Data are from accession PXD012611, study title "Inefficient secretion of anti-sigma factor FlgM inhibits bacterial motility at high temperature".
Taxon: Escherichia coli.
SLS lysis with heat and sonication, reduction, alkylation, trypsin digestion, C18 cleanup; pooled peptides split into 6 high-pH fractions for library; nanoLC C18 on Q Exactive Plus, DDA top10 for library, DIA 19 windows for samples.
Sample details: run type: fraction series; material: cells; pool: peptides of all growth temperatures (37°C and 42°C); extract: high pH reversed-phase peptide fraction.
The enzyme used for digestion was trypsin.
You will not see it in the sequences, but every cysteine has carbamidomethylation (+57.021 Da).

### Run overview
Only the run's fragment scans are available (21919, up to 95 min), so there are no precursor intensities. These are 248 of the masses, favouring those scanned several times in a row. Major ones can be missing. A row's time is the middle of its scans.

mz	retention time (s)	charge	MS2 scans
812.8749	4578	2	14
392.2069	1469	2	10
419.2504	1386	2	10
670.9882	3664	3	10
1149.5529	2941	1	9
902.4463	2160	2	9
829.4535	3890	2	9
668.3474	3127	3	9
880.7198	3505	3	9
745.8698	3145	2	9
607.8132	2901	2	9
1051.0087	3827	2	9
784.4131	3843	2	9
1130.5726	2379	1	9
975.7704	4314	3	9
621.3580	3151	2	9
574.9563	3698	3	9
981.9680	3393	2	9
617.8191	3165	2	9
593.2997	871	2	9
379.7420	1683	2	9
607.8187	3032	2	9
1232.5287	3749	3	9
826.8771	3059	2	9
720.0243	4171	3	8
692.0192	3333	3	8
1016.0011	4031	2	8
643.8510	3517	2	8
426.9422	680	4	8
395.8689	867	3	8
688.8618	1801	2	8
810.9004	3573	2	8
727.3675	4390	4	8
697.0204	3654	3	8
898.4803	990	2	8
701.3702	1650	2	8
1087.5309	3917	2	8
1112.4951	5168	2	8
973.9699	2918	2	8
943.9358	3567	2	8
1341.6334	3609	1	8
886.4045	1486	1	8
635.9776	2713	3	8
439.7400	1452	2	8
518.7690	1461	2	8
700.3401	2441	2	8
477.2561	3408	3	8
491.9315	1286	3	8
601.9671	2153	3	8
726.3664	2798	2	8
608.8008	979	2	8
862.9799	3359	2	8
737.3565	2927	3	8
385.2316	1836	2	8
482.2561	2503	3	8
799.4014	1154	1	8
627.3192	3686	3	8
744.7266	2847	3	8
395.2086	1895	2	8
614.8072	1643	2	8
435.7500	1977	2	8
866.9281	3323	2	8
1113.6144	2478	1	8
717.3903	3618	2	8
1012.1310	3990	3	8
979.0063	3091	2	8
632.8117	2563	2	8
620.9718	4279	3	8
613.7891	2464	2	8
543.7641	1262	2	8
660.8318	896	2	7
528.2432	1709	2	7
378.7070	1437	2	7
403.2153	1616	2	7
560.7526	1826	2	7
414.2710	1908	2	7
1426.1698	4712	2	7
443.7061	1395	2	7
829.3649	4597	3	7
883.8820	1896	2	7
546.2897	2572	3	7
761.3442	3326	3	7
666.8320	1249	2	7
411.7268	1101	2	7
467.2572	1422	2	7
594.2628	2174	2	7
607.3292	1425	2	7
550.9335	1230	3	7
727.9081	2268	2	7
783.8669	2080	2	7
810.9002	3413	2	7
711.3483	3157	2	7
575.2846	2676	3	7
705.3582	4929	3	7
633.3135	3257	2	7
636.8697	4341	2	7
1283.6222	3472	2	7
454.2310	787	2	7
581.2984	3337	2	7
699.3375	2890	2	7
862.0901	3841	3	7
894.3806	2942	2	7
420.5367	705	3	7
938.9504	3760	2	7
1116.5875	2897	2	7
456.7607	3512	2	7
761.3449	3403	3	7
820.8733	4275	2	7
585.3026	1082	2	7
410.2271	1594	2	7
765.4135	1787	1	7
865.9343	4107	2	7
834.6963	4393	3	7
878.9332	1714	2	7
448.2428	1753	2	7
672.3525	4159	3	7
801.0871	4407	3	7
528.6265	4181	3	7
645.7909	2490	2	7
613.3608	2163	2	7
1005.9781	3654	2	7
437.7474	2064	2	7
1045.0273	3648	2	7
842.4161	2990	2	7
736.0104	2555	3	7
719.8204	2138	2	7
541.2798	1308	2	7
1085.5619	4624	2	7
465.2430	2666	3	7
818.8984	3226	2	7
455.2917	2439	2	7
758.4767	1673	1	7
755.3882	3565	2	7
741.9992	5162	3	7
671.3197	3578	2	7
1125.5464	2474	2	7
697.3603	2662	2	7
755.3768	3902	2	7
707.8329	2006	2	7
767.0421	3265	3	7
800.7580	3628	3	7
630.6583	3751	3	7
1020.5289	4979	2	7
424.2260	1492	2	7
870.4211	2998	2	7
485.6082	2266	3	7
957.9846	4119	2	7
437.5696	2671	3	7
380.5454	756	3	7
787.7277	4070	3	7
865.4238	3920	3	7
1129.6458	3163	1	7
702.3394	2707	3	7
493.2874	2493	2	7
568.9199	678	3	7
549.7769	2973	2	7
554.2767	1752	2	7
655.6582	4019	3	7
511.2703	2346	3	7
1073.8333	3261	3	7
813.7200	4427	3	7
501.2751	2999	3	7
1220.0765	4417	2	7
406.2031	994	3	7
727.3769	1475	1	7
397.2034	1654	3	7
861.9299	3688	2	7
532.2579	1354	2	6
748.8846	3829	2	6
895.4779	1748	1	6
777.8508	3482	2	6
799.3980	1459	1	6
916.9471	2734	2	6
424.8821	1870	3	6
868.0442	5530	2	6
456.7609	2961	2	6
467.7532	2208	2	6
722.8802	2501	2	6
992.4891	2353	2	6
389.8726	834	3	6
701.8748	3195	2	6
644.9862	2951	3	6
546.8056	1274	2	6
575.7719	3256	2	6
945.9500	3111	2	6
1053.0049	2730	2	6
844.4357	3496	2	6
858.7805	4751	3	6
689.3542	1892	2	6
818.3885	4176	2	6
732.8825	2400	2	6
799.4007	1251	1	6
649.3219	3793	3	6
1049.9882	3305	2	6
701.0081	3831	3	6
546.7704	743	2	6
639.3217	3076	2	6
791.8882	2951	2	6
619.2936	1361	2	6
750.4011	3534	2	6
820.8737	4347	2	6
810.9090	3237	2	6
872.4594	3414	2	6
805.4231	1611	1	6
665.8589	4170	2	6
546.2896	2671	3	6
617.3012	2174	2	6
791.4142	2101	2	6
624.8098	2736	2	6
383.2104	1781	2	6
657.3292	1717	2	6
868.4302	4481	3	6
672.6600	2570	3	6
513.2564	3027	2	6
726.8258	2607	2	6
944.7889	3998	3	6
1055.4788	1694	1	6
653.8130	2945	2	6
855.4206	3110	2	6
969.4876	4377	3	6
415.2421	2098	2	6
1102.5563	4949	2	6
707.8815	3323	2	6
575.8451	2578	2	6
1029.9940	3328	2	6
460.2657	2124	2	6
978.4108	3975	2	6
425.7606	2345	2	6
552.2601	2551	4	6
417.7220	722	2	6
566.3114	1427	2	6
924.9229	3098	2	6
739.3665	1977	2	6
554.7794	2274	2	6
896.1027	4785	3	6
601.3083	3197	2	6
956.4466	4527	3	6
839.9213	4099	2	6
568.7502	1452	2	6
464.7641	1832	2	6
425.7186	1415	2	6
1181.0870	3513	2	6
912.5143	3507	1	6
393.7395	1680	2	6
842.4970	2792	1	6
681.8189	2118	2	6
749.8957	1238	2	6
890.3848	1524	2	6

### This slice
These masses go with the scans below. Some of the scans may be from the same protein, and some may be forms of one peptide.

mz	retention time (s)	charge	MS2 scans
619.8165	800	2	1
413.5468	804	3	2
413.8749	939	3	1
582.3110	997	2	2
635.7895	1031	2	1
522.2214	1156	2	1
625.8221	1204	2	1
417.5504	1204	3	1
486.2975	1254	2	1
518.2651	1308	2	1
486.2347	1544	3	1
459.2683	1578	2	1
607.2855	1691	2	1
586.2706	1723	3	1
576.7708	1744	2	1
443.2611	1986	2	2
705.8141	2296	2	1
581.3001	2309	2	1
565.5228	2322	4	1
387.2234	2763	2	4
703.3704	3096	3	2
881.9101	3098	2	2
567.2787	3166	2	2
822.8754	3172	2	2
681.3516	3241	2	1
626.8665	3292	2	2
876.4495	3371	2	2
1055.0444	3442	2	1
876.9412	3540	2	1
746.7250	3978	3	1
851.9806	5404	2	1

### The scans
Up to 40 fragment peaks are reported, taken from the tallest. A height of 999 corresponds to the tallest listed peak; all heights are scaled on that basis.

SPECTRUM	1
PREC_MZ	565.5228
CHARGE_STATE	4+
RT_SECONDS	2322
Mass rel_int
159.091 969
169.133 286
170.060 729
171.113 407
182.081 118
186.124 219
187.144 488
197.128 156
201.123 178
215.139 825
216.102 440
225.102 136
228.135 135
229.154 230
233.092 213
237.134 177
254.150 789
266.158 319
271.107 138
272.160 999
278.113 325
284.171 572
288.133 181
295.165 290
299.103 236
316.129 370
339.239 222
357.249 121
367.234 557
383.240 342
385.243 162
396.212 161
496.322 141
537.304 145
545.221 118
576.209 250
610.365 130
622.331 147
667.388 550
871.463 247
Proposed sequence: WEYNVQEGKEDDVGNIVHK
P(correct): 0.90
Explained peaks:
  159.091 imm. W
  284.171 y2
  667.388 y6
  316.129 b2
  383.240 y3
  266.158 y2-H2O
  576.209 b4-NH3
  288.133 a2
  496.322 y4
  610.365 y5

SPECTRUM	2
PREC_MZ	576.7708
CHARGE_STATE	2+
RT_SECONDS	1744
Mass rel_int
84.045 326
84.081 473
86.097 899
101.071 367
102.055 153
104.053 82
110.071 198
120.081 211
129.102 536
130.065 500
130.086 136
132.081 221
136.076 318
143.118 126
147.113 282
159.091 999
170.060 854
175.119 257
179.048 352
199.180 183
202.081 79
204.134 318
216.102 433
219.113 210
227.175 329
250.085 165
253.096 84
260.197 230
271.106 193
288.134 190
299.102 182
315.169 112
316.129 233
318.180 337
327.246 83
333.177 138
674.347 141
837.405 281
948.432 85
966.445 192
Proposed sequence: WEYNVQEGK
P(correct): 0.99
Explained peaks:
  159.091 imm. W
  129.102 y1-H2O
  84.081 imm. K-NH3
  101.071 imm. Q
  84.045 imm. E-H2O
  136.076 imm. Y
  204.134 y2
  147.113 y1
  837.405 y7
  316.129 b2
  966.445 y8
  288.134 a2
  102.055 imm. E
  674.347 y6
  333.177 y3
  130.086 y1-NH3
  315.169 y3-H2O

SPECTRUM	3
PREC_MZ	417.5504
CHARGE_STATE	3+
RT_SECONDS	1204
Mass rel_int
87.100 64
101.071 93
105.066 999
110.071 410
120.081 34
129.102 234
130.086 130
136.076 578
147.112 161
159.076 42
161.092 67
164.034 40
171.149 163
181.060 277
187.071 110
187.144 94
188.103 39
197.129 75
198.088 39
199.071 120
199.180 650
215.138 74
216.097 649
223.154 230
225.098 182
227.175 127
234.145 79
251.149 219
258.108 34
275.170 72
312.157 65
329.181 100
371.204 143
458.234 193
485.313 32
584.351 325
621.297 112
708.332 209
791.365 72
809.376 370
Proposed sequence: SQLITSYSHSK
P(correct): 0.99
Explained peaks:
  199.180 internal LI-CO
  216.097 b2
  136.076 imm. Y
  110.071 imm. H
  809.376 y7
  129.102 y1-H2O
  708.332 y6
  458.234 y4
  225.098 internal SH
  147.112 y1
  371.204 y3
  130.086 y1-NH3
  227.175 internal LI
  199.071 b2-NH3
  621.297 y5
  329.181 b3
  187.144 internal IT-CO
  101.071 imm. Q
  234.145 y2
  197.129 internal IT-H2O
  215.138 internal IT
  791.365 y7-H2O
  312.157 b3-NH3
  188.103 a2
  198.088 b2-H2O

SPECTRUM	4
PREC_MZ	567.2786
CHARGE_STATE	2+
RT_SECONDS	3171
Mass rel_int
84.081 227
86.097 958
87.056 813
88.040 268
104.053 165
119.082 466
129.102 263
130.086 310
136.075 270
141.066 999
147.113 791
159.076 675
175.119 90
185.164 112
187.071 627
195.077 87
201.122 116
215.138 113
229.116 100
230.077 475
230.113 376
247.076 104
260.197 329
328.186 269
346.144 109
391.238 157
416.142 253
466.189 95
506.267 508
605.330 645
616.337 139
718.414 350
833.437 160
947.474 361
Proposed sequence: ADNDLVDMIK
P(correct): 0.99
Explained peaks:
  86.097 imm. L/I
  87.056 imm. N
  147.113 y1
  159.076 a2
  605.330 y5
  187.071 b2
  506.267 y4
  230.077 internal DN
  947.474 y8
  718.414 y6
  260.197 y2
  130.086 y1-NH3
  328.186 internal DLV
  88.040 imm. D
  129.102 y1-H2O
  416.142 b4
  84.081 imm. K-NH3
  104.053 imm. M
  833.437 y7
  391.238 y3
  201.122 internal DL-CO
  346.144 internal VDM
  247.076 internal DM
  229.116 internal DL

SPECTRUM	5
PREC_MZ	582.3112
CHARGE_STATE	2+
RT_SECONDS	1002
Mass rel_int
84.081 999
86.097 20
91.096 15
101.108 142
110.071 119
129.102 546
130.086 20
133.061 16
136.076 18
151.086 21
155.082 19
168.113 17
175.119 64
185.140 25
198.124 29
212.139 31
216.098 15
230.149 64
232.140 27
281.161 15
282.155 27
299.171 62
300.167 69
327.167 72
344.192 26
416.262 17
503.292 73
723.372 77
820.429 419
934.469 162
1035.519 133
Proposed sequence: KTNPGYSAIGR
P(correct): 0.99
Explained peaks:
  84.081 imm. K-NH3
  820.429 y8
  934.469 y9
  101.108 a1
  1035.519 y10
  723.372 y7
  503.292 y5
  327.167 b3-NH3
  175.119 y1
  230.149 b2
  212.139 b2-H2O
  232.140 y2
  344.192 b3
  86.097 imm. L/I
  155.082 internal PG
  136.076 imm. Y
  416.262 y4
  216.098 internal TN

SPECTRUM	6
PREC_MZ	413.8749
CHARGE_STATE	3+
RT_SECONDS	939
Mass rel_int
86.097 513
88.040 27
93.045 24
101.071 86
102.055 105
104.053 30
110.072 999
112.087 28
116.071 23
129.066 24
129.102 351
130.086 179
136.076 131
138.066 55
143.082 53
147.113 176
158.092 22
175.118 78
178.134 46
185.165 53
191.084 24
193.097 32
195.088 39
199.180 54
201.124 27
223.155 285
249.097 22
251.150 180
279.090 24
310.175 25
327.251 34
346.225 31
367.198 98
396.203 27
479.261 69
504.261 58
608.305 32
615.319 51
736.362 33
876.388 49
Proposed sequence: HILN(deam)EQHGYK
P(correct): 0.99
Explained peaks:
  110.072 imm. H
  86.097 imm. L/I
  129.102 y1-H2O
  223.155 a2
  251.150 b2
  130.086 y1-NH3
  147.113 y1
  136.076 imm. Y
  102.055 imm. E
  367.198 y3
  101.071 imm. Q
  479.261 b4
  504.261 y4
  876.388 y7
  195.088 internal HG
  736.362 b6
  608.305 b5
  346.225 b3-H2O
  310.175 y2

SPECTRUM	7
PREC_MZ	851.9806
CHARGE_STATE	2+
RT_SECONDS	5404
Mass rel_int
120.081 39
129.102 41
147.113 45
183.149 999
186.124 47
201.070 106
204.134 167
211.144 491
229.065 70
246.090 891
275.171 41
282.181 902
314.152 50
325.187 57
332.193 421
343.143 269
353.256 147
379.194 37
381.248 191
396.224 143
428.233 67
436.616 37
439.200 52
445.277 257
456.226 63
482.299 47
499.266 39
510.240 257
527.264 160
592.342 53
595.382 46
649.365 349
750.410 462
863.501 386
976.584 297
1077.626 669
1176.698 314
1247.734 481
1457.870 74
Proposed sequence: MNPIAVTLLTGFLGAGK
P(correct): 0.99
Explained peaks:
  183.149 internal PI-CO
  282.181 internal PIA
  246.090 b2
  1077.626 y11
  211.144 internal PI
  1247.734 y13
  750.410 y8
  332.193 y4
  863.501 y9
  649.365 y7
  1176.698 y12
  976.584 y10
  343.143 b3
  510.240 b5-NH3
  445.277 y5
  381.248 internal PIAV
  204.134 y2
  527.264 b5
  396.224 internal NPIA
  1457.870 y15
  229.065 b2-NH3
  428.233 a4
  456.226 b4
  325.187 internal NPI
  592.342 y6
  439.200 b4-NH3
  186.124 y2-H2O
  482.299 internal PIAVT
  595.382 internal PIAVTL
  147.113 y1
  275.171 y3
  129.102 y1-H2O
  120.081 imm. F
  499.266 a5

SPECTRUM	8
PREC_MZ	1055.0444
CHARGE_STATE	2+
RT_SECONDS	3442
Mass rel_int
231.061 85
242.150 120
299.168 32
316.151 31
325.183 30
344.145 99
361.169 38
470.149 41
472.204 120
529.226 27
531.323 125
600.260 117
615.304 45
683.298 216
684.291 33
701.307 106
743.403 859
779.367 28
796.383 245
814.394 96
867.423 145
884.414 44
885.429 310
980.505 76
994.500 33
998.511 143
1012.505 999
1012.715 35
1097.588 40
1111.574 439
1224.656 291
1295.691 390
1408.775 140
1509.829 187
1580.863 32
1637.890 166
Proposed sequence: N(deam)DLQGATLAIVPGDPDRVEK
P(correct): 0.99
Explained peaks:
  1012.505 y9
  743.403 y6
  1111.574 y10
  1295.691 y12
  885.429 b9
  1224.656 y11
  796.383 b8-H2O
  683.298 b7-H2O
  1509.829 y14
  1637.890 y16
  867.423 b9-H2O
  998.511 b10
  1408.775 y13
  531.323 y4
  472.204 b4
  242.150 internal LQ
  600.260 b6
  701.307 b7
  344.145 b3
  814.394 b8
  231.061 b2
  980.505 b10-H2O
  1097.588 b11
  994.500 y9-H2O
  684.291 b7-NH3
  1580.863 y15
  316.151 a3
  529.226 b5

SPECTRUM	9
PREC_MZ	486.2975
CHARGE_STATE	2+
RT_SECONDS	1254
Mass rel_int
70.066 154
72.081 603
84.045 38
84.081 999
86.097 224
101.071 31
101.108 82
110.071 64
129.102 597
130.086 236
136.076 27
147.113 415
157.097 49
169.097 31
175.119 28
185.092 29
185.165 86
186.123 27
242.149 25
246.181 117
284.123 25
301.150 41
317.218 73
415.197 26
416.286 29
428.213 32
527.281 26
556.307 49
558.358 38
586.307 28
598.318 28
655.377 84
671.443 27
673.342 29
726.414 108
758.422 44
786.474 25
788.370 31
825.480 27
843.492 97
Proposed sequence: KGDLAAVAVK
P(correct): 0.99
Explained peaks:
  84.081 imm. K-NH3
  72.081 imm. V
  129.102 y1-H2O
  147.113 y1
  130.086 y1-NH3
  86.097 imm. L/I
  246.181 y2
  726.414 b8
  843.492 y9
  655.377 b7
  101.108 a1
  317.218 y3
  556.307 b6
  301.150 b3
  558.358 y6
  169.097 b2-NH3
  416.286 y4
  825.480 b9
  671.443 y7
  186.123 b2
  284.123 b3-NH3
  786.474 y8
  242.149 internal AAV

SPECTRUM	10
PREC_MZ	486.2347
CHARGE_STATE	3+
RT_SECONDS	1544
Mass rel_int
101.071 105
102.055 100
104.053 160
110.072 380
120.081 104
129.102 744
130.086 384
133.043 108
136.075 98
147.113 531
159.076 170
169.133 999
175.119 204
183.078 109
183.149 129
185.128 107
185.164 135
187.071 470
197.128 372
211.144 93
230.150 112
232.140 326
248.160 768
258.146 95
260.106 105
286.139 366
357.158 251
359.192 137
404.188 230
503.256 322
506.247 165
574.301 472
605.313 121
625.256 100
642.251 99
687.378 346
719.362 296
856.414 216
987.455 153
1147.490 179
Proposed sequence: IPVCMHNVEETK
P(correct): 0.99
Explained peaks:
  248.160 y2
  129.102 y1-H2O
  147.113 y1
  130.086 y1-NH3
  110.072 imm. H
  719.362 y6
  357.158 internal PVC
  856.414 y7
  1147.490 y9
  506.247 y4
  104.053 imm. M
  987.455 y8
  359.192 y3-H2O
  183.149 a2
  605.313 y5
  230.150 y2-H2O
  133.043 imm. C(cam)
  102.055 imm. E
  625.256 internal PVCMH
  211.144 b2

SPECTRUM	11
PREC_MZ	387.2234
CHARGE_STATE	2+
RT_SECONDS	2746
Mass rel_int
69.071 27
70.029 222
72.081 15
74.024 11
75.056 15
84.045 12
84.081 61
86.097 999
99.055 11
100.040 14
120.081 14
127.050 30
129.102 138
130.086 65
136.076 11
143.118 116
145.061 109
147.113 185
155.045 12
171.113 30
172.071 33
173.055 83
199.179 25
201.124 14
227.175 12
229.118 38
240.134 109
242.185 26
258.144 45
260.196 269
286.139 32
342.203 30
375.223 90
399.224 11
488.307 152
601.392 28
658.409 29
Proposed sequence: VADLEVK
P(correct): 0.95
Explained peaks:
  86.097 imm. L/I
  147.113 y1
  488.307 y4
  129.102 y1-H2O
  143.118 a2
  375.223 y3
  130.086 y1-NH3
  84.081 imm. K-NH3
  258.144 a3
  229.118 internal DL
  286.139 b3
  342.203 internal LEV
  171.113 b2
  72.081 imm. V
  201.124 internal DL-CO
  84.045 imm. E-H2O
  399.224 b4

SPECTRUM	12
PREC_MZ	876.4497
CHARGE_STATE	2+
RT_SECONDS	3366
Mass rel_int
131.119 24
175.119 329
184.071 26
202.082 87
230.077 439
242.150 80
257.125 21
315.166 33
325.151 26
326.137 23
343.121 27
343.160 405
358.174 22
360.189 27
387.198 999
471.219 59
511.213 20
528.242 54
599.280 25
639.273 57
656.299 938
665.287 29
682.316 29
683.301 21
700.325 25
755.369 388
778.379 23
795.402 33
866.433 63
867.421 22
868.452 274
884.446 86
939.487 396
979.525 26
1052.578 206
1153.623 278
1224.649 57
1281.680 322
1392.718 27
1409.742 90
Proposed sequence: NDLQGATLAIVPGDPDR
P(correct): 0.99
Explained peaks:
  387.198 y3
  656.299 y6
  230.077 b2
  343.160 b3
  939.487 y9
  755.369 y7
  175.119 y1
  1281.680 y13
  1153.623 y11
  868.452 y8
  1052.578 y10
  1409.742 y14
  202.082 a2
  884.446 b9
  242.150 internal LQ
  866.433 b9-H2O
  471.219 b4
  1224.649 y12
  639.273 y6-NH3
  528.242 b5
  315.166 a3
  795.402 b8-H2O
  682.316 b7-H2O
  1392.718 y14-NH3
  325.151 b3-H2O
  979.525 b10-H2O
  700.325 b7
  599.280 b6
  326.137 b3-NH3
  867.421 b9-NH3
  358.174 internal QGAT
  683.301 b7-NH3
  257.125 internal QGA
  511.213 b5-NH3

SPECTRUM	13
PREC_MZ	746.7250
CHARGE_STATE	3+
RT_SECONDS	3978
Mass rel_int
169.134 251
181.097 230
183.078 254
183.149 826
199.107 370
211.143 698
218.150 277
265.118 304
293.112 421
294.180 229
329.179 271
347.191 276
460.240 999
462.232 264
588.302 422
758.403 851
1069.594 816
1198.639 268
Proposed sequence: YEPIPVQNVEPTLGIGAPTDK
P(correct): 0.90
Explained peaks:
  460.240 y4
  758.403 y8
  183.149 internal PI-CO
  1069.594 y11
  211.143 internal PI
  588.302 y6
  293.112 b2
  199.107 internal PT
  265.118 a2
  1198.639 y12
  181.097 internal PT-H2O

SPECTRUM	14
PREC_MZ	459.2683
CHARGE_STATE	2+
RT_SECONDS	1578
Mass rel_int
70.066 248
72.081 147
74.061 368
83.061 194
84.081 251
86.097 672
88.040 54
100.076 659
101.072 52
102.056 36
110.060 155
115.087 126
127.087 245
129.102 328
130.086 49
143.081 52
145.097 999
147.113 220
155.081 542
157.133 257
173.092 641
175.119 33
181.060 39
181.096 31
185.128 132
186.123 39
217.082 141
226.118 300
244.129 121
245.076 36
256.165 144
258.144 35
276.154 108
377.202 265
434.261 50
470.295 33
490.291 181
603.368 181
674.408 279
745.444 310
Proposed sequence: ATAALLTEK
P(correct): 0.99
Explained peaks:
  145.097 a2
  86.097 imm. L/I
  173.092 b2
  155.081 b2-H2O
  74.061 imm. T
  129.102 y1-H2O
  745.444 y7
  226.118 b3-H2O
  674.408 y6
  377.202 y3
  157.133 internal AL-CO
  84.081 imm. K-NH3
  147.113 y1
  603.368 y5
  490.291 y4
  256.165 internal AAL
  185.128 internal AL
  115.087 internal AA-CO
  244.129 b3
  276.154 y2
  143.081 internal AA
  130.086 y1-NH3
  102.056 imm. E
  258.144 y2-H2O

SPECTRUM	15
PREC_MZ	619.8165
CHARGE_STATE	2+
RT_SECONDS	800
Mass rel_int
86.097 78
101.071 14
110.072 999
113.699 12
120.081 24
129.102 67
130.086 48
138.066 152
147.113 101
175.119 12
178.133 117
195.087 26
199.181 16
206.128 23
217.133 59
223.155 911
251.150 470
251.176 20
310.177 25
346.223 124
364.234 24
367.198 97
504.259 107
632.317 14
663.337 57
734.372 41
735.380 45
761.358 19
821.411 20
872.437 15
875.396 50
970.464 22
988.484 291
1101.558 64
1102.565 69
Against scan 6, the neutral mass is about 0.98 Da lighter. The peaks in common include that scan's b2, y1, y2, y3 and y4. Moved by the same mass: that scan's b6 to 735.380, y7 to 875.396.
Proposed sequence: HILNEQHGYK
P(correct): 0.99
Explained peaks:
  110.072 imm. H
  223.155 a2
  251.150 b2
  988.484 y8
  346.223 b3-H2O
  504.259 y4
  147.113 y1
  367.198 y3
  86.097 imm. L/I
  1102.565 y9 iso1
  129.102 y1-H2O
  1101.558 y9
  875.396 y7
  130.086 y1-NH3
  735.380 b6
  195.087 internal HG
  310.177 y2
  364.234 b3
  970.464 y8-H2O
  761.358 y6
  872.437 b7
  632.317 y5
  101.071 imm. Q

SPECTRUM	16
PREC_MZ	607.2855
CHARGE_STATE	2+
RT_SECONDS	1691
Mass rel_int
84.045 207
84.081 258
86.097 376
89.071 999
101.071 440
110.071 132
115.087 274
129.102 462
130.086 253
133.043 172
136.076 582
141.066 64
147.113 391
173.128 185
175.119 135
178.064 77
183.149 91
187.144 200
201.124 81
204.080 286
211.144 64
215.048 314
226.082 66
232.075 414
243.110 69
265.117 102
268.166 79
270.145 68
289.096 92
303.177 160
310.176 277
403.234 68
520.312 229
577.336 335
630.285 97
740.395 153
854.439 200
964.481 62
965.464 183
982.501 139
Proposed sequence: ACQNYGPLYK
P(correct): 0.99
Explained peaks:
  136.076 imm. Y
  129.102 y1-H2O
  101.071 imm. Q
  232.075 b2
  147.113 y1
  86.097 imm. L/I
  577.336 y5
  204.080 a2
  310.176 y2
  84.081 imm. K-NH3
  130.086 y1-NH3
  520.312 y4
  84.045 imm. Q-NH3
  854.439 y7
  965.464 y8-NH3
  133.043 imm. C(cam)
  740.395 y6
  982.501 y8
  289.096 internal CQ
  183.149 internal PL-CO
  268.166 internal GPL
  243.110 internal QN
  211.144 internal PL

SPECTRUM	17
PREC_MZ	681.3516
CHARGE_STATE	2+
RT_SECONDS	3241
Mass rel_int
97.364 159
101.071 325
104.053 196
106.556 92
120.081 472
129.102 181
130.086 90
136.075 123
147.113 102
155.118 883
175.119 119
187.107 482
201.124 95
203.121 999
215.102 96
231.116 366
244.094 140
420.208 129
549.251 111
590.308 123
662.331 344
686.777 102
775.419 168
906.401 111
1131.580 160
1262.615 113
Proposed sequence: VMENLLLESADK
P(correct): 0.99
Explained peaks:
  203.121 a2
  231.116 b2
  662.331 y6
  104.053 imm. M
  129.102 y1-H2O
  775.419 y7
  1131.580 y10
  244.094 internal EN
  420.208 y4
  1262.615 y11
  549.251 y5
  147.113 y1
  130.086 y1-NH3

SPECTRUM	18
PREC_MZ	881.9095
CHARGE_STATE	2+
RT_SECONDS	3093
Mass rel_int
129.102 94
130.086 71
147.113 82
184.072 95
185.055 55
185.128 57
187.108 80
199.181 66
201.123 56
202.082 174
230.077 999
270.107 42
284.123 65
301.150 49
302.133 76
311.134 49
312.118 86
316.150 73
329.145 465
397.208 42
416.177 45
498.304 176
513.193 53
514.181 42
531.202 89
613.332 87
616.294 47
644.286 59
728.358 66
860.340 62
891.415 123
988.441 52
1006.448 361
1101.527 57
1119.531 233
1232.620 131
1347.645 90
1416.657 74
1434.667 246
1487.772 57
Proposed sequence: NDVSDLIDYDDHTLK
P(correct): 0.99
Explained peaks:
  230.077 b2
  329.145 b3
  1006.448 y8
  1434.667 y12
  1119.531 y9
  498.304 y4
  202.082 a2
  1232.620 y10
  891.415 y7
  129.102 y1-H2O
  1347.645 y11
  531.202 b5
  613.332 y5
  312.118 b3-NH3
  147.113 y1
  187.108 internal VS
  302.133 internal DVS
  1416.657 y12-H2O
  316.150 internal SDL
  130.086 y1-NH3
  728.358 y6
  284.123 internal DVS-H2O
  644.286 b6
  1101.527 y9-H2O
  513.193 b5-H2O
  988.441 y8-H2O
  311.134 b3-H2O
  301.150 a3
  616.294 a6
  416.177 b4
  514.181 b5-NH3

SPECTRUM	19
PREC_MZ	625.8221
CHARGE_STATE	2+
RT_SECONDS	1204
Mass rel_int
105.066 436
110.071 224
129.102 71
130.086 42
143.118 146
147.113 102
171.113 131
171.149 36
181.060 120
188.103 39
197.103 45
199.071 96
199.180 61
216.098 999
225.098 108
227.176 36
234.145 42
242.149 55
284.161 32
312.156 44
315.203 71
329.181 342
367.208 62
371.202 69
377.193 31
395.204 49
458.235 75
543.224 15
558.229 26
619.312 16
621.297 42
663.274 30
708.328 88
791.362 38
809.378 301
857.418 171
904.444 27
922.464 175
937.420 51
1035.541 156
The same neutral mass as scan 3, at another charge and at about the same time. Shared peaks include scan 3's b3, y1, y2, y3, y4, y5, y6 and y7.
Proposed sequence: SQLITSYSHSK
P(correct): 0.99
Explained peaks:
  216.098 b2
  329.181 b3
  809.378 y7
  110.071 imm. H
  922.464 y8
  1035.541 y9
  225.098 internal SH
  147.113 y1
  199.071 b2-NH3
  708.328 y6
  458.235 y4
  129.102 y1-H2O
  371.202 y3
  199.180 internal LI-CO
  242.149 internal QL
  197.103 internal SH-CO
  312.156 b3-NH3
  621.297 y5
  130.086 y1-NH3
  234.145 y2
  188.103 a2
  791.362 y7-H2O
  227.176 internal LI
  904.444 y8-H2O

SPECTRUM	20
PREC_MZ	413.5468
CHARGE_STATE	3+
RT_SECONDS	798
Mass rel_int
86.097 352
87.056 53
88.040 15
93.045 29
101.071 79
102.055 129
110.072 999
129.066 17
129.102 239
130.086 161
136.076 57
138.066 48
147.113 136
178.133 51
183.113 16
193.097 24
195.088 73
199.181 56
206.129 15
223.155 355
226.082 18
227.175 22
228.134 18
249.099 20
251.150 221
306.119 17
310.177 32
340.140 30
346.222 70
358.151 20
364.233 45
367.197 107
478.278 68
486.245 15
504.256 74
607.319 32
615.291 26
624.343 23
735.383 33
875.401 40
The same neutral mass as scan 15, in a different charge state and at about the same time. Recurring here: that scan's b2, b3, b6, y1, y2, y3, y4 and y7.
Proposed sequence: HILNEQHGYK
P(correct): 0.99
Explained peaks:
  110.072 imm. H
  223.155 a2
  86.097 imm. L/I
  129.102 y1-H2O
  251.150 b2
  130.086 y1-NH3
  147.113 y1
  102.055 imm. E
  367.197 y3
  101.071 imm. Q
  504.256 y4
  195.088 internal HG
  346.222 b3-H2O
  478.278 b4
  136.076 imm. Y
  199.181 internal IL-CO
  87.056 imm. N
  364.233 b3
  875.401 y7
  735.383 b6
  607.319 b5
  310.177 y2
  615.291 y5-NH3
  227.175 internal IL
  358.151 internal HGY
  228.134 internal LN
  486.245 y4-H2O

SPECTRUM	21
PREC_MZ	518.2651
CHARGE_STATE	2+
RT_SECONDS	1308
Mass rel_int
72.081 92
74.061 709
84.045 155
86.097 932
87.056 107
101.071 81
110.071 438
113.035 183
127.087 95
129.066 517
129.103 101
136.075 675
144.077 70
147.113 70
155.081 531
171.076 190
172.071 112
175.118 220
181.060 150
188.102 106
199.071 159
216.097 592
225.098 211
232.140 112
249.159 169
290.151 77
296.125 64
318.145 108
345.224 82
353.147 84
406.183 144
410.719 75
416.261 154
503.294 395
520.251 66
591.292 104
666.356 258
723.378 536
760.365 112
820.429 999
Relative to scan 5, the neutral mass is about 128.09 Da lighter. Shared peaks include that scan's y1, y2, y4, y5, y7 and y8. Shifted by that mass: that scan's b3 to 216.097 (b2 here).
Proposed sequence: TNPGYSAIGR
P(correct): 0.99
Explained peaks:
  820.429 y8
  86.097 imm. L/I
  74.061 a1
  136.075 imm. Y
  216.097 b2
  723.378 y7
  155.081 internal PG
  503.294 y5
  666.356 y6
  175.118 y1
  199.071 b2-NH3
  416.261 y4
  232.140 y2
  318.145 internal PGY
  87.056 imm. N
  188.102 a2
  127.087 internal PG-CO
  353.147 b4-NH3
  345.224 y3
  410.719 y8 2+
  296.125 b3-NH3

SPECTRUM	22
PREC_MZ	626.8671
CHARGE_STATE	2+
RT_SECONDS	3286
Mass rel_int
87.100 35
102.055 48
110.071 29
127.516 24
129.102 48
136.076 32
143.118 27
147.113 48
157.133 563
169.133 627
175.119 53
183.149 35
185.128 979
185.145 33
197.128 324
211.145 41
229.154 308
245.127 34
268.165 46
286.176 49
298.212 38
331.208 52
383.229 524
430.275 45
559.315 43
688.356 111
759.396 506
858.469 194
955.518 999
Proposed sequence: AIIPVAEEVGVR
P(correct): 0.99
Explained peaks:
  955.518 y9
  185.128 b2
  169.133 internal PV-CO
  157.133 a2
  759.396 y7
  197.128 internal PV
  858.469 y8
  688.356 y6
  175.119 y1
  331.208 y3
  102.055 imm. E
  268.165 internal PVA
  430.275 y4
  559.315 y5
  211.145 internal IP
  298.212 b3
  183.149 internal IP-CO

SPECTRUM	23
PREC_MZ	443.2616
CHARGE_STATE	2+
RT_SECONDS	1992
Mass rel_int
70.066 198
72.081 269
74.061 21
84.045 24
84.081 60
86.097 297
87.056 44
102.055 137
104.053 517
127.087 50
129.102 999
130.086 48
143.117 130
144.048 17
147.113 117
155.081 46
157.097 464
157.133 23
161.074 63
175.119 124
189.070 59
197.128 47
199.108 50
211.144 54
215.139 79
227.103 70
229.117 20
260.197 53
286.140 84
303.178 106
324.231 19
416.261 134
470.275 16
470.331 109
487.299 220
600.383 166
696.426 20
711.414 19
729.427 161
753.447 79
Proposed sequence: GVELAIQR
P(correct): 0.99
Explained peaks:
  129.102 a2
  157.097 b2
  86.097 imm. L/I
  72.081 imm. V
  487.299 y4
  600.383 y5
  729.427 y6
  102.055 imm. E
  416.261 y3
  175.119 y1
  303.178 y2
  286.140 b3
  84.045 imm. E-H2O
  229.117 internal VE
  470.275 y4-NH3

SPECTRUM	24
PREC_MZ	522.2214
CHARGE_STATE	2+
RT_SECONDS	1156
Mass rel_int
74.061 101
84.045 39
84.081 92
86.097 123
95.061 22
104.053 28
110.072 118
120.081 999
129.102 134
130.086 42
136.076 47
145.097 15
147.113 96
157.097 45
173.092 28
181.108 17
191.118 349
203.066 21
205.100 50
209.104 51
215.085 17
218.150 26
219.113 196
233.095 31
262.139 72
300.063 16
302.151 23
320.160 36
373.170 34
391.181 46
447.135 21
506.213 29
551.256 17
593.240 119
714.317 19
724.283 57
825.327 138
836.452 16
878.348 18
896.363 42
Proposed sequence: FATMSDEDK
P(correct): 0.99
Explained peaks:
  120.081 imm. F
  191.118 a2
  219.113 b2
  825.327 y7
  129.102 y1-H2O
  593.240 y5
  74.061 imm. T
  147.113 y1
  84.081 imm. K-NH3
  262.139 y2
  724.283 y6
  205.100 internal TM-CO
  391.181 y3
  130.086 y1-NH3
  896.363 y8
  84.045 imm. E-H2O
  320.160 b3
  373.170 y3-H2O
  233.095 internal TM
  506.213 y4
  104.053 imm. M
  173.092 internal AT
  302.151 b3-H2O
  203.066 internal SD
  447.135 internal SDED
  878.348 y8-H2O
  215.085 internal TM-H2O
  145.097 internal AT-CO

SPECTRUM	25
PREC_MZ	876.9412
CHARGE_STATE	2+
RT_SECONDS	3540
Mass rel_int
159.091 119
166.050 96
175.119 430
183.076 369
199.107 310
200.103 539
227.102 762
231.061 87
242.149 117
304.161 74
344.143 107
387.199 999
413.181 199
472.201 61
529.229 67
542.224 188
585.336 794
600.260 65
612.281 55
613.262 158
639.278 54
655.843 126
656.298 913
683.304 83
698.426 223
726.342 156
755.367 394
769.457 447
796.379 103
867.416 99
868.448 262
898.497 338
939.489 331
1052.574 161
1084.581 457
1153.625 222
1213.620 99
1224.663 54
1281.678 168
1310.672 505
Compared with scan 12, the neutral mass is about 0.98 Da heavier. Recurring here: that scan's y6, y7, y8, y9, y10, y11, y12 and y13. Moved by the same mass: scan 12's b2 to 231.061, b3 to 344.143, b4 to 472.201, b5 to 529.229, b6 to 600.260.
Proposed sequence: N(deam)DLQGATLAIVPGDPDR
P(correct): 0.99
Explained peaks:
  387.199 y3
  656.298 y6
  175.119 y1
  755.367 y7
  939.489 y9
  868.448 y8
  1153.625 y11
  542.224 y5-NH3
  1281.678 y13
  1052.574 y10
  242.149 internal LQ
  344.143 b3
  796.379 b8-H2O
  867.416 b9-H2O
  231.061 b2
  683.304 b7-H2O
  529.229 b5
  600.260 b6
  472.201 b4
  639.278 y6-NH3
  1224.663 y12

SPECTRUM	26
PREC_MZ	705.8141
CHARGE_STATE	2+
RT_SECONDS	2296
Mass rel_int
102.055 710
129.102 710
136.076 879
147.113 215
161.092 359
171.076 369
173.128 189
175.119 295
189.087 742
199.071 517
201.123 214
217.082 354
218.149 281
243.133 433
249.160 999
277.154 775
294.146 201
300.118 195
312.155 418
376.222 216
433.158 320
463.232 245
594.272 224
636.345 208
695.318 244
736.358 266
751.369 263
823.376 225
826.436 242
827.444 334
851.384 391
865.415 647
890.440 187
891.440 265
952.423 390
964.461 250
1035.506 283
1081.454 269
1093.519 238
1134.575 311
Proposed sequence: ESLEEQTMNMAK
P(correct): 0.99
Explained peaks:
  189.087 a2
  102.055 a1
  129.102 y1-H2O
  199.071 b2-H2O
  312.155 b3-H2O
  952.423 y8
  217.082 b2
  218.149 y2
  1081.454 y9
  463.232 y4
  695.318 y6
  823.376 y7
  594.272 y5
  147.113 y1
  201.123 y2-NH3
Likely interfering peptide: YIVALDQGTTSSR/2 at m/z 705.86, with y1 175.119, b2 277.154, b3 376.222, y7 736.358, y8 851.384, y9 964.461, y10 1035.506, y11 1134.575

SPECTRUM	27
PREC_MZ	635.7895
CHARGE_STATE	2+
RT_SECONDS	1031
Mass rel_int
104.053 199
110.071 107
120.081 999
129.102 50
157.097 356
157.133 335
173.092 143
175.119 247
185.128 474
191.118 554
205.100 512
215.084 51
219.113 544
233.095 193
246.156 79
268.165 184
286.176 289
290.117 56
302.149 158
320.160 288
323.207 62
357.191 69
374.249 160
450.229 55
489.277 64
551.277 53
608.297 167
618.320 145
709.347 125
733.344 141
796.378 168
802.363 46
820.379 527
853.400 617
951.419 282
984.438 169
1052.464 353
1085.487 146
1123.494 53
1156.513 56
Compared with scan 24, this peptide measures about 227.14 Da heavier. Shared peaks include that scan's b2 and b3. Shifted by that mass: that scan's y1 to 374.249 (y3 here), y2 to 489.277 (y4 here), y3 to 618.320 (y5 here), y4 to 733.344 (y6 here), y5 to 820.379 (y7 here).
Proposed sequence: FATMSDEDKAR
P(correct): 0.99
Explained peaks:
  120.081 imm. F
  191.118 a2
  219.113 b2
  820.379 y7
  205.100 internal TM-CO
  1052.464 y9
  320.160 b3
  951.419 y8
  175.119 y1
  104.053 imm. M
  233.095 internal TM
  374.249 y3
  302.149 b3-H2O
  618.320 y5
  173.092 internal AT
  733.344 y6
  246.156 y2
  489.277 y4
  1123.494 y10
  215.084 internal TM-H2O
  802.363 y7-H2O
Likely interfering peptide: IATMGSTGTSSTR/2 at m/z 635.31, with b2 185.128, b3 286.176, y4 450.229, y5 551.277, y6 608.297, y7 709.347, y8 796.378, y9 853.400, y10 984.438, y11 1085.487

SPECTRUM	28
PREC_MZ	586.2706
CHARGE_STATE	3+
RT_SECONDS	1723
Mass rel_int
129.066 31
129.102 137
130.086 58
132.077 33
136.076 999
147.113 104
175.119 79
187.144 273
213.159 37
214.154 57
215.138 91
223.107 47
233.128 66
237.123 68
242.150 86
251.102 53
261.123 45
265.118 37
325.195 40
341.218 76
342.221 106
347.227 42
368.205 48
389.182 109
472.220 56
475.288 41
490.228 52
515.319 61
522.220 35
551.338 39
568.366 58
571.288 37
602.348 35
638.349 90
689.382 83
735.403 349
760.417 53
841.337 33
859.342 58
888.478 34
Proposed sequence: YDKDYSSYPYQTVK
P(correct): 0.99
Explained peaks:
  136.076 imm. Y
  735.403 y6
  129.102 y1-H2O
  389.182 b3-H2O
  147.113 y1
  638.349 y5
  233.128 internal YP-CO
  859.342 b7
  130.086 y1-NH3
  251.102 a2
  490.228 internal PYQT
  368.205 y6 2+
  261.123 internal YP
  347.227 y3
  475.288 y4
  522.220 b4
  841.337 b7-H2O
Likely interfering peptide: TITYTDSSGAASSPTAVK/3 at m/z 586.29, with b2 215.138, y5 515.319, y6 602.348, y7 689.382, y8 760.417, y10 888.478

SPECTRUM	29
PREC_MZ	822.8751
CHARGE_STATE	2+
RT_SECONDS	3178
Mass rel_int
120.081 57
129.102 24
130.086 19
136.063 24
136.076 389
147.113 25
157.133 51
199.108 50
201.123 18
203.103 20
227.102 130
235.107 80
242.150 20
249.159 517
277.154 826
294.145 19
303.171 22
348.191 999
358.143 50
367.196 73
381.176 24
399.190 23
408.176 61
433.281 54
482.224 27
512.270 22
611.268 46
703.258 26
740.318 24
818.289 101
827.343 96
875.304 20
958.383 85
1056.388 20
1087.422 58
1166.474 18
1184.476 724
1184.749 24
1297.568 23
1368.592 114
Proposed sequence: IYALPEMSEEDGYK
P(correct): 0.99
Explained peaks:
  348.191 b3
  277.154 b2
  1184.476 y10
  249.159 a2
  136.076 imm. Y
  227.102 internal PE
  1368.592 y12
  827.343 y7
  958.383 y8
  235.107 internal YA
  367.196 y3
  1087.422 y9
  199.108 internal PE-CO
  358.143 internal PEM
  611.268 y5
  482.224 y4
  703.258 internal PEMSEE
  147.113 y1
  129.102 y1-H2O
  740.318 y6
  1297.568 y11
  130.086 y1-NH3
  1166.474 y10-H2O

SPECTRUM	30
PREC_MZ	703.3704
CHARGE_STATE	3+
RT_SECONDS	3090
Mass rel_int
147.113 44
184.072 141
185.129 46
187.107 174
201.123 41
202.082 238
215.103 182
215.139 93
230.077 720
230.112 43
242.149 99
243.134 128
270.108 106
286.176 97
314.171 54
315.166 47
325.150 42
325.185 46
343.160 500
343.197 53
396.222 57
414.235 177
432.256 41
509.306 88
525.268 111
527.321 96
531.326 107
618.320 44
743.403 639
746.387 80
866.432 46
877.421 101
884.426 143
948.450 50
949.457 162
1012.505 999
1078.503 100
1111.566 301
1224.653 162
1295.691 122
Against scan 8, the neutral mass is about 0.98 Da lighter. Shared peaks include that scan's y4, y6, y9, y10, y11 and y12. Moved by the same mass: scan 8's b2 to 230.077, b3 to 343.160.
Proposed sequence: NDLQGATLAIVPGDPDRVEK
P(correct): 0.90
Explained peaks:
  1012.505 y9
  230.077 b2
  743.403 y6
  343.160 b3
  1111.566 y10
  202.082 a2
  1224.653 y11
  1295.691 y12
  531.326 y4
  270.108 internal PGD
  242.149 internal LQ
  286.176 internal ATL
  215.139 internal TL
  343.197 internal GATL
  315.166 a3
  185.129 internal LA
  866.432 b9-H2O
  147.113 y1
  230.112 internal GAT
  325.150 b3-H2O
Likely interfering peptide: DVLEAMQADSGIR/2 at m/z 702.84, with b2 215.103, y4 432.256, y6 618.320, y8 877.421, y9 948.450

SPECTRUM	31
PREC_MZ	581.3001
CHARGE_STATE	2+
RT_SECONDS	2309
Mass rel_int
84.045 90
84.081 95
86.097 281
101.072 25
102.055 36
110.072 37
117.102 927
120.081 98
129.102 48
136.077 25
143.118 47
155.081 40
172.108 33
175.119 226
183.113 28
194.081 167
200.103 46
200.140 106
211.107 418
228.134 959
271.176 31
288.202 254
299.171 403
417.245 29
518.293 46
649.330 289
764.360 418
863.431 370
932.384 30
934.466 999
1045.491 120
Proposed sequence: VQAVDMTELR
P(correct): 0.99
Explained peaks:
  934.466 y8
  228.134 b2
  211.107 b2-NH3
  764.360 y6
  299.171 b3
  863.431 y7
  649.330 y5
  86.097 imm. L/I
  288.202 y2
  175.119 y1
  1045.491 y9-NH3
  200.140 a2
  84.045 imm. E-H2O
  200.103 internal QA
  518.293 y4
  102.055 imm. E
  172.108 internal QA-CO
  271.176 a3
  417.245 y3
  101.072 imm. Q

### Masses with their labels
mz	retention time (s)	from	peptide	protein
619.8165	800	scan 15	HILNEQHGYK	yjiA
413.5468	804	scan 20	HILNEQHGYK	yjiA
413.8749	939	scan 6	HILN(deam)EQHGYK	yjiA
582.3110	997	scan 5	KTNPGYSAIGR	uxuA
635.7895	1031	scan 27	FATMSDEDKAR	uxuA
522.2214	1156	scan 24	FATMSDEDK	uxuA
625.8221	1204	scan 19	SQLITSYSHSK	btuB
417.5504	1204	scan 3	SQLITSYSHSK	btuB
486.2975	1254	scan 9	KGDLAAVAVK	trhP
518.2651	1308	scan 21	TNPGYSAIGR	uxuA
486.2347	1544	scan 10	IPVCMHNVEETK	fucI
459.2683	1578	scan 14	ATAALLTEK	fucI
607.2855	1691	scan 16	ACQNYGPLYK	fucI
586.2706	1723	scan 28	YDKDYSSYPYQTVK	btuB
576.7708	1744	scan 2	WEYNVQEGK	trhP
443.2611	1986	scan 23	GVELAIQR	uxuA
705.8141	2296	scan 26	ESLEEQTMNMAK	fucI
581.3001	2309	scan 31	VQAVDMTELR	fucI
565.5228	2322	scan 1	WEYNVQEGKEDDVGNIVHK	trhP
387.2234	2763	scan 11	VADLEVK	ybiT
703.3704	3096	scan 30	NDLQGATLAIVPGDPDRVEK	udp
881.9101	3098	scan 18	NDVSDLIDYDDHTLK	btuB
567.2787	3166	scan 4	ADNDLVDMIK	uxuA
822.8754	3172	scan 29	IYALPEMSEEDGYK	ybiT
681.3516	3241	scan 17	VMENLLLESADK	yjiA
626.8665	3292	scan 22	AIIPVAEEVGVR	uxuA
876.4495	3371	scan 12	NDLQGATLAIVPGDPDR	udp
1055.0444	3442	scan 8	N(deam)DLQGATLAIVPGDPDRVEK	udp
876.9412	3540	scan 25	N(deam)DLQGATLAIVPGDPDR	udp
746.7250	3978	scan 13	YEPIPVQNVEPTLGIGAPTDK	trhP
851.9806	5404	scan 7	MNPIAVTLLTGFLGAGK	yjiA

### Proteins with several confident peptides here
- Scans 1, 2, 9 and 13: 4 peptides of tRNA hydroxylation protein P (trhP, P76403). These scans cover residues 199-238 and 371-380 of its 453 residues.
- Scans 3, 18, 19 and 28: 3 peptides of Vitamin B12 transporter BtuB (btuB, Q8X714). These scans cover residues 283-293, 458-472 and 547-560 of its 614 residues.
- Scans 4, 5, 21, 22, 23, 24 and 27: 7 peptides of Mannonate dehydratase (uxuA, P24215). These scans cover residues 162-172, 218-229, 279-288, 363-373 and 382-389 of its 394 residues.
- Scans 6, 7, 15, 17 and 20: 3 peptides of Zinc chaperone YjiA (yjiA, P24203). These scans cover residues 1-17, 23-32 and 243-254 of its 318 residues.
- Scans 8, 12, 25 and 30: 2 peptides of Uridine phosphorylase (udp, P12758). These scans cover residues 14-33 of its 253 residues.
- Scans 10, 14, 16, 26 and 31: 5 peptides of L-fucose isomerase (fucI, Q8X6R5). These scans cover residues 24-44, 205-214, 549-560 and 581-590 of its 591 residues.
- Scans 11 and 29: 2 peptides of Probable ATP-binding protein YbiT (ybiT, P0A9U5). These scans cover residues 102-122 of its 530 residues.